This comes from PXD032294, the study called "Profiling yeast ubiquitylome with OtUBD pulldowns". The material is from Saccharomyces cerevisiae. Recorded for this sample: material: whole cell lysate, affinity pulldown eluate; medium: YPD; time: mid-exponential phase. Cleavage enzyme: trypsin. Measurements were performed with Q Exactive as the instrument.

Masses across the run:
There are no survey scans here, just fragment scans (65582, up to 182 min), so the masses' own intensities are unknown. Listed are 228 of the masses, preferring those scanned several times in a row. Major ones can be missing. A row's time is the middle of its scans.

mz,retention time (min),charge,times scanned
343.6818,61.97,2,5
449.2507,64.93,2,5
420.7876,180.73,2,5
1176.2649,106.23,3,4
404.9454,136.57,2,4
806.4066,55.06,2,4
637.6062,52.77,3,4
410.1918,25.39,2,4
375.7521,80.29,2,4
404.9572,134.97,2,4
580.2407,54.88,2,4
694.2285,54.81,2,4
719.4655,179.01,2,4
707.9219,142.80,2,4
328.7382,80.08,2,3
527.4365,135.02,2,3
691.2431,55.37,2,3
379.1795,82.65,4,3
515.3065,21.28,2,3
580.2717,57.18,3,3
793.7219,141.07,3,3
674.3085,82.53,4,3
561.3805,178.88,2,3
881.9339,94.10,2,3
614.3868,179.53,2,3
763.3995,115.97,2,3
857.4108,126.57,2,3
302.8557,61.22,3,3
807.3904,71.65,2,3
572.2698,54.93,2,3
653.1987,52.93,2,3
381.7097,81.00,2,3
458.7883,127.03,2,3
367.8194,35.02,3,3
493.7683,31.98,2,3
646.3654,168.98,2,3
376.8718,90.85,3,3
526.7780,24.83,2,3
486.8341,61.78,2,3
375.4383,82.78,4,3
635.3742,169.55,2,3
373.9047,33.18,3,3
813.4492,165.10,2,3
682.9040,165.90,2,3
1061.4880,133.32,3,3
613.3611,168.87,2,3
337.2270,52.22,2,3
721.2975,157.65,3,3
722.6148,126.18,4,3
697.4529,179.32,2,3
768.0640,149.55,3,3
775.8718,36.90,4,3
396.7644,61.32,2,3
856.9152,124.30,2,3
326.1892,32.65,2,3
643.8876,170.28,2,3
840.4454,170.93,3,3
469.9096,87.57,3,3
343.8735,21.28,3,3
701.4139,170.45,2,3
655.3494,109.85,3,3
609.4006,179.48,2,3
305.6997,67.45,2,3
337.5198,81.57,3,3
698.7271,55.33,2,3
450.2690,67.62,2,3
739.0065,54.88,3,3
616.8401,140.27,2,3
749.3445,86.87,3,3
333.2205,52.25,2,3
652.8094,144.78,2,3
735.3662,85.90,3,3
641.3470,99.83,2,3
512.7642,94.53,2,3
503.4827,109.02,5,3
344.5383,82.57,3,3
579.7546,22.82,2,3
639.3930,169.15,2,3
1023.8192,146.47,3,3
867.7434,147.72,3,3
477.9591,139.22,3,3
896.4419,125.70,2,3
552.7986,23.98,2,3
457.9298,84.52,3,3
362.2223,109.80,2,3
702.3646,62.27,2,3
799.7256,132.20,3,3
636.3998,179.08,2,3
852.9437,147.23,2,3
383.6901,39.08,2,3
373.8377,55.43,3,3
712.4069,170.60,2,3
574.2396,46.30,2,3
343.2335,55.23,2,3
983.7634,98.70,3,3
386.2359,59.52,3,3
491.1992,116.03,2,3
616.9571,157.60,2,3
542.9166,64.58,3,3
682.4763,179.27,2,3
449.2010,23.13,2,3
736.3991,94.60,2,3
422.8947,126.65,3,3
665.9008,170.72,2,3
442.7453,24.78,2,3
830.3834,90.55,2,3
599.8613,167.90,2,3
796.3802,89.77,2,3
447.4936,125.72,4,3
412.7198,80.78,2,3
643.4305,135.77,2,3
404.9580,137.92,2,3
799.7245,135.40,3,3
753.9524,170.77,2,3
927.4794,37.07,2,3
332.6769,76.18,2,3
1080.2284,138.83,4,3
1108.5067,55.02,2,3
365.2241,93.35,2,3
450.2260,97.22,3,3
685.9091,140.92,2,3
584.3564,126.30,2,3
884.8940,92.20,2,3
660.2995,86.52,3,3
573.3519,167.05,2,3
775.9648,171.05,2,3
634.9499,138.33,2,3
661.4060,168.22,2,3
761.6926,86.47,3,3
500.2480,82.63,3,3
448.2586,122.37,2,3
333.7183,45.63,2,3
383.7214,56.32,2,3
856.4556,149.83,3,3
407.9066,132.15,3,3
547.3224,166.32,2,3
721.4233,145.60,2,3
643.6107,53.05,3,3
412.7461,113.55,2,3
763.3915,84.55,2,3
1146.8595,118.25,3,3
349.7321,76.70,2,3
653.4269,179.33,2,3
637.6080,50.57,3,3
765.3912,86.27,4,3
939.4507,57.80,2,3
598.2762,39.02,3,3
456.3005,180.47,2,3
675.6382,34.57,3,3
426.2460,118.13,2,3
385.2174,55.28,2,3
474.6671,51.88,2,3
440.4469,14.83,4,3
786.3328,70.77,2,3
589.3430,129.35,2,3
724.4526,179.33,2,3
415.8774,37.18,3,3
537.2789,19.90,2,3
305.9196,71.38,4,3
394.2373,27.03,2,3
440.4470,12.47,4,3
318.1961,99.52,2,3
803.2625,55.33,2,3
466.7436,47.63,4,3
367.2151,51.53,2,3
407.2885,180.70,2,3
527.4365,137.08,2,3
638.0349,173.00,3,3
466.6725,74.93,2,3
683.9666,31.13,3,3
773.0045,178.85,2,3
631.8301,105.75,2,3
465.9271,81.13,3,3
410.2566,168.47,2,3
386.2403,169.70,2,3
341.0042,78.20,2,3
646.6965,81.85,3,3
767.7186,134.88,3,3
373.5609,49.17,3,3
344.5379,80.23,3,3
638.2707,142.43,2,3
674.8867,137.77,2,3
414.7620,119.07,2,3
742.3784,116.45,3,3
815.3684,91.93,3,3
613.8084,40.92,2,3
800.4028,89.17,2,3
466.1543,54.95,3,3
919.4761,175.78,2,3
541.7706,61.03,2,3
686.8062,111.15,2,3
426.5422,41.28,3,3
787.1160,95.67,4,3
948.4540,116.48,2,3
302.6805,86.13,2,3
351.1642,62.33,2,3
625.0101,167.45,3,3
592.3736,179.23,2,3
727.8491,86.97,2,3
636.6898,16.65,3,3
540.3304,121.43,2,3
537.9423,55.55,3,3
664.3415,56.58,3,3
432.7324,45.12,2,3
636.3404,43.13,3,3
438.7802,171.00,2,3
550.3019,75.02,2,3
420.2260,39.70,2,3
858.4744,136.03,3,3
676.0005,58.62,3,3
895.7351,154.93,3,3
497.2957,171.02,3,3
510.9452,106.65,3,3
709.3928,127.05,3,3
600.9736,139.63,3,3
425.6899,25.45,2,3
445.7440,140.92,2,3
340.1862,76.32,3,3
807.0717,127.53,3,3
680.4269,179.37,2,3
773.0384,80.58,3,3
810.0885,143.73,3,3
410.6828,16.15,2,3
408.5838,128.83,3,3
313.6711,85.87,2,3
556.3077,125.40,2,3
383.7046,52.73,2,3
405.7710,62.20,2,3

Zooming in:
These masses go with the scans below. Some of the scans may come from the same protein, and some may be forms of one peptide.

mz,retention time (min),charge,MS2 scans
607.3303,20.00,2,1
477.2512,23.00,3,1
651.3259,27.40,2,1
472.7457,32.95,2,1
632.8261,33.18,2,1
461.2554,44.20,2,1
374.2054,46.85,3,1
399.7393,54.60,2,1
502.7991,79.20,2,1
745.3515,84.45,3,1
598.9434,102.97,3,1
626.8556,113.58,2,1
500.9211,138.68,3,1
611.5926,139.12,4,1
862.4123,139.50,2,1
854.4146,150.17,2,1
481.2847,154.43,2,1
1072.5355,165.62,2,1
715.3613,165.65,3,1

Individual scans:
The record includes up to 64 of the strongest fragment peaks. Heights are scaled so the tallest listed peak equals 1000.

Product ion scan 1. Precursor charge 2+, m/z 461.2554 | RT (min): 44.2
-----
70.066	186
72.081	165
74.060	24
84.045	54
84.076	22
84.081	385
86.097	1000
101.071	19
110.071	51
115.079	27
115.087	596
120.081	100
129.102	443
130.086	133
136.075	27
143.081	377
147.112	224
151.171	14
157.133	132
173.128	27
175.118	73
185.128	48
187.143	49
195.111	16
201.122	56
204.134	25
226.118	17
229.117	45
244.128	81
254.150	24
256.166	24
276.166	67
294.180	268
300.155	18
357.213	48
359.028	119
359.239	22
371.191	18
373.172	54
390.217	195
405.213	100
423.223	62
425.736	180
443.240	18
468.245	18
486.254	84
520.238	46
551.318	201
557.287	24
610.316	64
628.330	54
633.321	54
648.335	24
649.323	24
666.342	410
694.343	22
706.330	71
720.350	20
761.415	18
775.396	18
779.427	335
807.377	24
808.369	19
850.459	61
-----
Peaks accounted for: 147.112 y1 +K, 294.180 y2 +F, 423.223 y3 +E, 551.318 y4 +K, 666.342 y5 +D, 779.427 y6 +L, 390.217 y6++, 850.459 y7 +A, 425.736 y7++, 143.081 b2 +AA, 256.166 b3 +L, 371.191 b4 +D, 628.330 b6 +KE, 775.396 b7 +F, 129.102 y1-H2O, 130.086 y1-NH3, 405.213 y3-H2O, 648.335 y5-H2O, 649.323 y5-NH3, 761.415 y6-H2O, 610.316 b6-H2O, 115.087 a2, 157.133 AL-CO internal, 185.128 AL internal, 201.122 LD-CO internal, 229.117 LD internal, 244.128 DK internal, 300.155 ALD internal, 357.213 LDK internal, 373.172 DKE internal, 486.254 LDKE internal, 520.238 DKEF internal, 84.045 immonium E-H2O, 84.081 immonium K-NH3, 86.097 immonium L/I, 120.081 immonium F
Possible peptides: {"AALDKEFK": 0.99}
Source protein: FACT complex subunit SPT16 (SPT16, P32558)

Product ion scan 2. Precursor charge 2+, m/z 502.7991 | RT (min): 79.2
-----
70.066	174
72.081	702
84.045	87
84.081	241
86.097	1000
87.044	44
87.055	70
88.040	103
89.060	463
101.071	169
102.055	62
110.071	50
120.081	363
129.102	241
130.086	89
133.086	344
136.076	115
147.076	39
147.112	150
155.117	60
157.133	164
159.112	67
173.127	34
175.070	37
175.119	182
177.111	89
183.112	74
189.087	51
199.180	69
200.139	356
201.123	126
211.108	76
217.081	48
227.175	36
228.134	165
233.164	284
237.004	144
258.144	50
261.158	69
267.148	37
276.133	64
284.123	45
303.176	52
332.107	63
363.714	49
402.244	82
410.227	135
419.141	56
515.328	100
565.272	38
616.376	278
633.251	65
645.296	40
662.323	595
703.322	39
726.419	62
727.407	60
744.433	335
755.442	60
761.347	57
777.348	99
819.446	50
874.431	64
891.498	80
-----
Peaks accounted for: 175.119 y1 +R, 303.176 y2 +Q, 402.244 y3 +V, 515.328 y4 +L, 616.376 y5 +T, 744.433 y6 +Q, 891.498 y7 +F, 261.158 b2 +IF, 726.419 y6-H2O, 727.407 y6-NH3, 363.714 y6-H2O++, 233.164 a2, 72.081 immonium V, 84.045 immonium Q-NH3, 86.097 immonium L/I, 101.071 immonium Q, 120.081 immonium F
Possible peptides: {"IFQTLVQR": 0.99}
Source protein: Aminodeoxychorismate synthase (ABZ1, P37254)

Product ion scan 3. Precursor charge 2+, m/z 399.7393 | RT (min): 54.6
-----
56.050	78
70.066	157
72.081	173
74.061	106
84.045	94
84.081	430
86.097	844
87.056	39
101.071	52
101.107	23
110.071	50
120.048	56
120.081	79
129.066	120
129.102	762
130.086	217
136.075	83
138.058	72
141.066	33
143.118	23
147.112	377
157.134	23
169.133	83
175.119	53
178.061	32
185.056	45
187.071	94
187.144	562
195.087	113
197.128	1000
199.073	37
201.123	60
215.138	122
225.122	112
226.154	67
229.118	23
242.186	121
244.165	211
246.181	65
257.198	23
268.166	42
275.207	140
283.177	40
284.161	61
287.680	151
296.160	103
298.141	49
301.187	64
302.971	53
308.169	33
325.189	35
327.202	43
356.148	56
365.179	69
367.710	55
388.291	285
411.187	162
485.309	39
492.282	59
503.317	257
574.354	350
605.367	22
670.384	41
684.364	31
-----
Peaks accounted for: 147.112 y1 +K, 275.207 y2 +K, 388.291 y3 +L, 503.317 y4 +D, 574.354 y5 +A, 287.680 y5++, 225.122 b2 +(-17.03)-QI, 296.160 b3 +A, 411.187 b4 +D, 129.102 y1-H2O, 130.086 y1-NH3, 257.198 y2-H2O, 485.309 y4-H2O, 84.045 a1, 197.128 a2, 268.166 a3, 187.071 AD internal, 201.123 DL-CO internal, 229.118 DL internal, 242.186 LK internal, 84.081 immonium K-NH3, 86.097 immonium L/I, 101.071 immonium Q, 101.107 immonium K
Possible peptides: {"(-17.03)-QIADLKK": 0.99}
Source protein: FACT complex subunit SPT16 (SPT16, P32558)

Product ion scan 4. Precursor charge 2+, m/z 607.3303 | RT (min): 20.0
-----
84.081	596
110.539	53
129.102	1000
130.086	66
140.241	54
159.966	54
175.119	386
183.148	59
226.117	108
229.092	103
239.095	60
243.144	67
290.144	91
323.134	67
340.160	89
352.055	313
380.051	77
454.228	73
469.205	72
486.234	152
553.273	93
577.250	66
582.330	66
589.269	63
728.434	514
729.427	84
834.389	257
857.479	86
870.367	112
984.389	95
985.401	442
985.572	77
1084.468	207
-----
Peaks accounted for: 728.434 y6, 857.479 y7 +E, 985.572 y8 +K, 229.092 b2 +NN, 486.234 b4 +KE, 129.102 y1-H2O, 130.086 y1-NH3, 340.160 b3-NH3, 469.205 b4-NH3, 454.228 PELN internal, 582.330 PELNK internal, 84.081 immonium K-NH3
Possible peptides: {"NNKEPELNKK": 0.90}
Source protein: FACT complex subunit SPT16 (SPT16, P32558)

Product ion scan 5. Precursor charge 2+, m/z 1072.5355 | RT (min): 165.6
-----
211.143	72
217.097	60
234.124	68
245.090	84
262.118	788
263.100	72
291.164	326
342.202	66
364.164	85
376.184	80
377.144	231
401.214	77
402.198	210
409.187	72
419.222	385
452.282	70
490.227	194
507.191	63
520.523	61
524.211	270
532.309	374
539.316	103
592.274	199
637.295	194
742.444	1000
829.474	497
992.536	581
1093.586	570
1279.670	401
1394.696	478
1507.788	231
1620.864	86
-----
Peaks accounted for: 291.164 y3 +SGK, 419.222 y4 +Q, 532.309 y5 +I, 742.444 y7 +PI, 829.474 y8 +S, 992.536 y9 +Y, 1093.586 y10 +T, 1279.670 y11 +W, 1394.696 y12 +D, 1507.788 y13 +L, 1620.864 y14 +L, 262.118 b2 +FN, 409.187 b3 +F, 524.211 b4 +D, 637.295 b5 +L, 401.214 y4-H2O, 402.198 y4-NH3, 245.090 b2-NH3, 507.191 b4-NH3, 234.124 a2, 211.143 PI internal, 263.100 FD internal, 342.202 DLL internal, 376.184 FDL internal, 377.144 NFD internal, 490.227 NFDL internal, 539.316 PIIQS internal
Possible peptides: {"FNFDLLDWTYSPIIQSGK": 0.99}
Source protein: FACT complex subunit SPT16 (SPT16, P32558)

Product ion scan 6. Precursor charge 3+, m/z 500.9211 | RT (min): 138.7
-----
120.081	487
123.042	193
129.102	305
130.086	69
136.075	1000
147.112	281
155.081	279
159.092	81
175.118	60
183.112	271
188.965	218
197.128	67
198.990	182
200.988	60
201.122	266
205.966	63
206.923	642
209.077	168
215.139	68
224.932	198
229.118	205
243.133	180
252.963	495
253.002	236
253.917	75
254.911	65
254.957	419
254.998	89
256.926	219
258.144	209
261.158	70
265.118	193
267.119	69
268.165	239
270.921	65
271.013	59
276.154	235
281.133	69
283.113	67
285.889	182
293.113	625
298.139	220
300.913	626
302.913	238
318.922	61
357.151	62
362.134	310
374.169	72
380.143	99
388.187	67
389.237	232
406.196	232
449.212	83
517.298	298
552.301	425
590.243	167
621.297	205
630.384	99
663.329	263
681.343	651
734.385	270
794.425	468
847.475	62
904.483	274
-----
Peaks accounted for: 147.112 y1 +K, 276.154 y2 +E, 389.237 y3 +I, 552.301 y4 +Y, 681.343 y5 +E, 794.425 y6 +I, 229.118 b2 +EV, 129.102 y1-H2O, 130.086 y1-NH3, 258.144 y2-H2O, 663.329 y5-H2O, 374.169 b3-H2O, 590.243 b5-H2O, 201.122 a2, 362.134 YES-H2O internal, 380.143 YES internal, 388.187 IEY-H2O internal, 406.196 IEY internal, 136.075 immonium Y
Possible peptides: {"EVYESVIEYIEK": 0.99}
Source protein: FACT complex subunit SPT16 (SPT16, P32558)

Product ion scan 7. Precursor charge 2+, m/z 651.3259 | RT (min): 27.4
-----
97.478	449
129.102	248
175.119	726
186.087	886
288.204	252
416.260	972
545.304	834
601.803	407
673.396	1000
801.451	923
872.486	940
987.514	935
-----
Peaks accounted for: 175.119 y1 +R, 288.204 y2 +I, 416.260 y3 +Q, 545.304 y4 +E, 673.396 y5 +K, 801.451 y6 +Q, 872.486 y7 +A, 987.514 y8 +D, 186.087 b3 +GGA
Possible peptides: {"GGAEDAQKEQIR": 0.99}
Source protein: FACT complex subunit SPT16 (SPT16, P32558)

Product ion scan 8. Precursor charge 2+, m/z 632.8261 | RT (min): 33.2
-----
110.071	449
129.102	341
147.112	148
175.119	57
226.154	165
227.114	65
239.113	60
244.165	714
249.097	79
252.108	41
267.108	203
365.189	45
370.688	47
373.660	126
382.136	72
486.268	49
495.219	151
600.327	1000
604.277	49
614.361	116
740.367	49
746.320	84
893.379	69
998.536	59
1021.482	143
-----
Peaks accounted for: 147.112 y1 +K, 244.165 y2 +P, 998.536 y8, 267.108 b2 +HE, 382.136 b3 +D, 495.219 b4 +I, 746.320 b6 +HN, 373.660 b6++, 893.379 b7 +F, 1021.482 b8 +K, 129.102 y1-H2O, 226.154 y2-H2O, 249.097 b2-H2O, 239.113 a2, 252.108 HN internal, 365.189 IHN internal, 110.071 immonium H
Possible peptides: {"HEDIHNFKPK": 0.99}
Source protein: Asparagine synthetase [glutamine-hydrolyzing] 2 (ASN2, P49090)

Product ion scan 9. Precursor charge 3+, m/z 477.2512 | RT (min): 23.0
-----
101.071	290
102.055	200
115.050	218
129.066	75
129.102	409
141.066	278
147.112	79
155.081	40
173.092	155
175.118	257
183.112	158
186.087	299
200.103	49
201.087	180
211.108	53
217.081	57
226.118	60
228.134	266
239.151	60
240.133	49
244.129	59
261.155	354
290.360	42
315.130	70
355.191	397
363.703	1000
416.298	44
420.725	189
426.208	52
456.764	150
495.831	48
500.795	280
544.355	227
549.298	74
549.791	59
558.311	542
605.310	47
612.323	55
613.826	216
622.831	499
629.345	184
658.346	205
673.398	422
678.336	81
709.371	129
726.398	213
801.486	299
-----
Relative to scan 7, the neutral mass is about 128.09 Da heavier. The peaks in common include that scan's b3. Shifted by that mass: that scan's y2 to 416.298 (y3 here), y3 to 544.355 (y4 here), y4 to 673.398 (y5 here), y5 to 801.486 (y6 here).
Peaks accounted for: 147.112 y1 +K, 416.298 y3 +IR, 544.355 y4 +Q, 673.398 y5 +E, 801.486 y6 +K, 500.795 y8++ +AQ, 558.311 y9++ +D, 622.831 y10++ +E, 658.346 y11++ +A, 115.050 b2 +GG, 186.087 b3 +A, 315.130 b4 +E, 129.102 y1-H2O, 456.764 y7-NH3++, 549.298 y9-H2O++, 549.791 y9-NH3++, 613.826 y10-H2O++, 129.066 GA internal, 173.092 AE-CO internal, 200.103 AQ internal, 201.087 AE internal, 101.071 immonium Q, 102.055 immonium E
Possible peptides: {"GGAEDAQKEQIRK": 0.99}
Source protein: FACT complex subunit SPT16 (SPT16, P32558)

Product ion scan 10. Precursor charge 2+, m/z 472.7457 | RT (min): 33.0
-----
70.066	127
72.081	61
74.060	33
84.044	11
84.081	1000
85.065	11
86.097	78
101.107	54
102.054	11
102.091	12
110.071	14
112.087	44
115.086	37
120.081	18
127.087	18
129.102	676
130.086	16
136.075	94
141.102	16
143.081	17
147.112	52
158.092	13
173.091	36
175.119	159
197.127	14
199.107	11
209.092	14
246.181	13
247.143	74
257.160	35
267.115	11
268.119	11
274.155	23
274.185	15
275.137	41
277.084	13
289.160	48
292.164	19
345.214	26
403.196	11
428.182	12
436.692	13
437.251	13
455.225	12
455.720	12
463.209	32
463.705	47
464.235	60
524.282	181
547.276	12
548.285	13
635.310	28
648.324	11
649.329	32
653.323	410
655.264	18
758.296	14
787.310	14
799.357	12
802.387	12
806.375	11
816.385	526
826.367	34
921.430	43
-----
Peaks accounted for: 175.119 y1 +R, 274.185 y2 +V, 437.251 y3 +Y, 524.282 y4 +S, 653.323 y5 +E, 816.385 y6 +Y, 292.164 b2 +KY, 158.092 y1-NH3, 257.160 y2-NH3, 635.310 y5-H2O, 799.357 y6-NH3, 274.155 b2-H2O, 275.137 b2-NH3, 403.196 b3-H2O, 101.107 a1, 464.235 precursor-NH3++, 72.081 immonium V, 84.044 immonium E-H2O, 84.081 immonium K-NH3, 102.054 immonium E, 112.087 immonium R-NH3, 136.075 immonium Y
Possible peptides: {"KYESYVR": 0.99}
Source protein: FACT complex subunit SPT16 (SPT16, P32558)

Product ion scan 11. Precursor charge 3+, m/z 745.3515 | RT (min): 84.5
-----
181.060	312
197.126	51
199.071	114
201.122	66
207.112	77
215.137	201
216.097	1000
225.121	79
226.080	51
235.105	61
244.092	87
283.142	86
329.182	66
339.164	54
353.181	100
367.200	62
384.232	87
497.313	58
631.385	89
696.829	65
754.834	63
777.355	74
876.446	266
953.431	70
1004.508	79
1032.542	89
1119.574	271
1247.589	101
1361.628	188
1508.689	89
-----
Peaks accounted for: 631.385 y5, 1004.508 y8 +EED, 1247.589 y10 +NE, 1361.628 y11 +N, 1508.689 y12 +F, 953.431 y15++ +SFY, 216.097 b2 +SQ, 329.182 b3 +I, 199.071 b2-NH3, 201.122 IS internal, 207.112 SF-CO internal, 226.080 NE-H2O internal, 235.105 SF internal, 244.092 NE internal
Possible peptides: {"SQISFYFNNEEEDNNKKK": 0.90}
Source protein: FACT complex subunit SPT16 (SPT16, P32558)

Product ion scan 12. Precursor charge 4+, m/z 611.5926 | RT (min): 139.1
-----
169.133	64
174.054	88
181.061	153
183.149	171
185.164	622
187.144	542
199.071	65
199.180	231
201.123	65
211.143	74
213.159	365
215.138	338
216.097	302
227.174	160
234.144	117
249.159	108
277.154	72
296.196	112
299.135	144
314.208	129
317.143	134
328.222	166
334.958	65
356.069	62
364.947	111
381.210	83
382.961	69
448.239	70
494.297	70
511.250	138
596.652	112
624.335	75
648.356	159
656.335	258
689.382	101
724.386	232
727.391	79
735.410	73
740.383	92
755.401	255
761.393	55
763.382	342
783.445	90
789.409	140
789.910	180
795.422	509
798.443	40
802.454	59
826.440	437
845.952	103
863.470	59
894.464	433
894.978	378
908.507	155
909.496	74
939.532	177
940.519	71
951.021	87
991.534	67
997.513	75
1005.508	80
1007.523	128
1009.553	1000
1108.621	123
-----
Peaks accounted for: 511.250 y4, 624.335 y5 +I, 761.393 y6 +H, 1005.508 y8 +PF, 789.409 y13++, 845.952 y14++ +I, 596.652 y15+++ +P, 951.021 y16++ +L, 216.097 b2 +SQ, 317.143 b3 +T, 199.071 b2-NH3, 299.135 b3-H2O, 789.910 y13++ isotope
Possible peptides: {"SQTIILPIYGRPVPFHINSYK": 0.90}
Source protein: FACT complex subunit SPT16 (SPT16, P32558)
Further peaks fit a co-eluting peptide: GRLEEAVALMDSIDVSK/3 at m/z 611.65, with 234.144 y2, 448.239 y4, 648.356 y6, 656.335 b6, 755.401 b7, 763.382 y7, 826.440 b8

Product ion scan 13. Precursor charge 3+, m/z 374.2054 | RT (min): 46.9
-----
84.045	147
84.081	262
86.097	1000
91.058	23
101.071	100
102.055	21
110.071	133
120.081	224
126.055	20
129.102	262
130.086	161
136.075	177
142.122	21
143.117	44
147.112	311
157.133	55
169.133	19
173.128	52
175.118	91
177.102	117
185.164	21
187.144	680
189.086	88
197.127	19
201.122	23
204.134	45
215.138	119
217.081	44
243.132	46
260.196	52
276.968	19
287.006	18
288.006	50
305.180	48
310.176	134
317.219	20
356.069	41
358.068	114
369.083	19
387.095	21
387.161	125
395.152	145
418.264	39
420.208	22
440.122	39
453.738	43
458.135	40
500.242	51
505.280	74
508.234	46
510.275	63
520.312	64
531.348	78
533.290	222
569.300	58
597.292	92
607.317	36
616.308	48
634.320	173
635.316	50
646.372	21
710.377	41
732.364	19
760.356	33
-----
Peaks accounted for: 147.112 y1 +K, 310.176 y2 +Y, 520.312 y4 +PI, 453.738 y7++ +DRD, 510.275 y8++ +I, 215.138 b2 +TI, 129.102 y1-H2O, 130.086 y1-NH3, 197.127 b2-H2O, 187.144 a2, 387.161 DRD internal, 500.242 IDRD internal, 84.081 immonium K-NH3, 86.097 immonium L/I, 136.075 immonium Y
Possible peptides: {"TIDRDPIYK": 0.98}
Source protein: Aminodeoxychorismate synthase (ABZ1, P37254)

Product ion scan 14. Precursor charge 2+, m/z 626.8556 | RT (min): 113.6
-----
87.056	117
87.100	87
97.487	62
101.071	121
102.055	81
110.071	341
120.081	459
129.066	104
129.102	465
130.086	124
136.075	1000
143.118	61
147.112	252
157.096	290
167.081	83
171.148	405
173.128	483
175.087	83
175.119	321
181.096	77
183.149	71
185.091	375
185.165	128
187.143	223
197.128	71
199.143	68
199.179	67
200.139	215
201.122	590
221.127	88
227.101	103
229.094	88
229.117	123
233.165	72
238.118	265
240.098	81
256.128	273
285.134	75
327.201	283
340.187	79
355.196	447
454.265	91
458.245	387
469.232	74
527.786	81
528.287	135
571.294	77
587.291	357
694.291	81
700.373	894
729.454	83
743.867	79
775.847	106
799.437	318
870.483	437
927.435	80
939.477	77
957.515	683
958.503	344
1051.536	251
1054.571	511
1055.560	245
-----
Peaks accounted for: 175.119 y1 +R, 458.245 y3 +PW, 587.291 y4 +E, 700.373 y5 +I, 799.437 y6 +V, 870.483 y7 +A, 957.515 y8 +S, 1054.571 y9 +P, 527.786 y9++, 199.143 b2 +VV, 454.265 b5 +PSA, 171.148 a2, 238.118 PSA-H2O internal, 256.128 PSA internal, 340.187 IEP internal, 355.196 VPSA internal, 102.055 immonium E
Possible peptides: {"VVPSAVIEPWR": 0.99}
Source protein: Aminodeoxychorismate synthase (ABZ1, P37254)

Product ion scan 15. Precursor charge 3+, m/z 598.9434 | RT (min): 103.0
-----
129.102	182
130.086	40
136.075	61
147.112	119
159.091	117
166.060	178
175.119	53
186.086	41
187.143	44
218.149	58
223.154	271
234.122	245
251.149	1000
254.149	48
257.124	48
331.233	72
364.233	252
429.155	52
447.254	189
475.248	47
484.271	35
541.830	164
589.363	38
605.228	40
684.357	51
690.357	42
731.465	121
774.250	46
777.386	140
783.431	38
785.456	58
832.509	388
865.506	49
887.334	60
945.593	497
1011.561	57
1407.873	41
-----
Peaks accounted for: no ion series assigned
Possible peptides: unidentified

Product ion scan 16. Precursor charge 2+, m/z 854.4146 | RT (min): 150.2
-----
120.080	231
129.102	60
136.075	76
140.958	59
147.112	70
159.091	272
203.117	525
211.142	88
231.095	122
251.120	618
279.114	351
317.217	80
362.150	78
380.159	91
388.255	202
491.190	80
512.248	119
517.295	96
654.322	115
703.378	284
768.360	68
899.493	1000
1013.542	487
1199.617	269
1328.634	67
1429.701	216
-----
Peaks accounted for: 147.112 y1 +K, 317.217 y3 +AV, 388.255 y4 +A, 517.295 y5 +E, 703.378 y6 +W, 899.493 y8 +PV, 1013.542 y9 +N, 1199.617 y10 +W, 1429.701 y12 +TE, 279.114 b2 +FM, 380.159 b3 +T, 129.102 y1-H2O, 362.150 b3-H2O, 491.190 b4-H2O, 251.120 a2, 231.095 TE internal, 512.248 PVWE internal, 654.322 PVWEAA internal, 120.080 immonium F, 159.091 immonium W
Possible peptides: {"FMTEWNPVWEAAVK": 0.99}
Source protein: FACT complex subunit SPT16 (SPT16, P32558)

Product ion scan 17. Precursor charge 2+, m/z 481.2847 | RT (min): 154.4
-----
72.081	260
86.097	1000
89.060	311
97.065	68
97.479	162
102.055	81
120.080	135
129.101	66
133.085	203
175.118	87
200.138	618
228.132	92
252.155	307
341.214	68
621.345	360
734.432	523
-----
Peaks accounted for: 175.118 y1 +R, 621.345 y4 +LFW, 734.432 y5 +L, 228.132 b2 +NL, 341.214 b3 +L, 200.138 a2, 86.097 immonium L/I, 120.080 immonium F
Possible peptides: {"NLLLFWR": 0.85}
Source protein: E3 ubiquitin-protein ligase linker protein MMS1 (MMS1, Q06211)

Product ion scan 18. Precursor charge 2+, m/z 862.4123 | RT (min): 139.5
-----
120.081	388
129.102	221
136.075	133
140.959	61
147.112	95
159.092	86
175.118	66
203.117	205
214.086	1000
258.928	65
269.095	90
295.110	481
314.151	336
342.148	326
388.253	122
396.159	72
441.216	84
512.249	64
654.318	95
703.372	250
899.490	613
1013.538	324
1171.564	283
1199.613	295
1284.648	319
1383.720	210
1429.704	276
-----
Compared with scan 16, the neutral mass is about 16.00 Da heavier. The peaks in common include scan 16's y1, y4, y6, y8, y9, y10 and y12. Moved by the same mass: scan 16's b2 to 295.110, b3 to 396.159.
Peaks accounted for: 147.112 y1 +K, 388.253 y4 +AAV, 703.372 y6 +WE, 899.490 y8 +PV, 1013.538 y9 +N, 1199.613 y10 +W, 1429.704 y12 +TE, 295.110 b2 +FM(+15.99), 396.159 b3 +T, 129.102 y1-H2O, 512.249 PVWE internal, 654.318 PVWEAA internal, 120.081 immonium F, 159.092 immonium W
Possible peptides: {"FM(+15.99)TEWNPVWEAAVK": 0.99}
Source protein: FACT complex subunit SPT16 (SPT16, P32558)

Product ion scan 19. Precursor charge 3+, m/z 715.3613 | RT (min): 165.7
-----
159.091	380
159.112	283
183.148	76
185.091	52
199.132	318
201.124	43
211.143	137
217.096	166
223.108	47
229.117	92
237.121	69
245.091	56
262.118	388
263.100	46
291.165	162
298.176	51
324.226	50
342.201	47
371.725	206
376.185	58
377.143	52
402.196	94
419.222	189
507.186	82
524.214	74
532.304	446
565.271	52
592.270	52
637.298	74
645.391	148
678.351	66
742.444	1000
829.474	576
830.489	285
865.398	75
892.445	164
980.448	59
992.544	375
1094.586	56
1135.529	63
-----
The same neutral mass as scan 5, in a different charge state and at about the same time. Recurring here: scan 5's b4, b5, y3, y4, y5, y7, y8 and y9.
Peaks accounted for: 291.165 y3 +SGK, 419.222 y4 +Q, 532.304 y5 +I, 645.391 y6 +I, 742.444 y7 +P, 371.725 y7++, 829.474 y8 +S, 992.544 y9 +Y, 262.118 b2 +FN, 524.214 b4 +FD, 637.298 b5 +L, 865.398 b7 +LD, 402.196 y4-NH3, 245.091 b2-NH3, 507.186 b4-NH3, 183.148 PI-CO internal, 185.091 SP internal, 201.124 DL-CO internal, 211.143 PI internal, 229.117 DL internal, 263.100 FD internal, 298.176 SPI internal, 324.226 PII internal, 342.201 DLL internal, 376.185 FDL internal, 377.143 NFD internal, 159.091 immonium W
Possible peptides: {"FNFDLLDWTYSPIIQSGK": 0.99}
Source protein: FACT complex subunit SPT16 (SPT16, P32558)

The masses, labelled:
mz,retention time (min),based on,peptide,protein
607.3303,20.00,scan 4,NNKEPELNKK,SPT16
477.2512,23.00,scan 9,GGAEDAQKEQIRK,SPT16
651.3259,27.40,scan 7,GGAEDAQKEQIR,SPT16
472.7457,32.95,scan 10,KYESYVR,SPT16
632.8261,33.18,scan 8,HEDIHNFKPK,ASN2
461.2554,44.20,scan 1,AALDKEFK,SPT16
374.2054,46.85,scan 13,TIDRDPIYK,ABZ1
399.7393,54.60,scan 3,(-17.03)-QIADLKK,SPT16
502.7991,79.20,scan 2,IFQTLVQR,ABZ1
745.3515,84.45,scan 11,SQISFYFNNEEEDNNKKK,SPT16
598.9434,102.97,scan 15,unlabelled,-
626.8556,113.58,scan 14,VVPSAVIEPWR,ABZ1
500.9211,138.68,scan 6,EVYESVIEYIEK,SPT16
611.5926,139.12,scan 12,SQTIILPIYGRPVPFHINSYK,SPT16
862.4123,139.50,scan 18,FM(+15.99)TEWNPVWEAAVK,SPT16
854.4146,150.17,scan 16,FMTEWNPVWEAAVK,SPT16
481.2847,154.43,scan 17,NLLLFWR,MMS1
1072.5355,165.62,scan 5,FNFDLLDWTYSPIIQSGK,SPT16
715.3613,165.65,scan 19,FNFDLLDWTYSPIIQSGK,SPT16

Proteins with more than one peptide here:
- Scans 1, 3, 4, 5, 6, 7, 9, 10, 11, 12, 16, 18 and 19: 11 peptides of FACT complex subunit SPT16 (SPT16, P32558). These scans cover residues 106-115, 143-156, 248-265, 340-351, 441-458, 486-498, 534-540, 559-579, 642-648 and 802-809 of its 1035 residues.
- Scans 2, 13 and 14: 3 peptides of Aminodeoxychorismate synthase (ABZ1, P37254). These scans cover residues 256-264 and 529-547 of its 787 residues.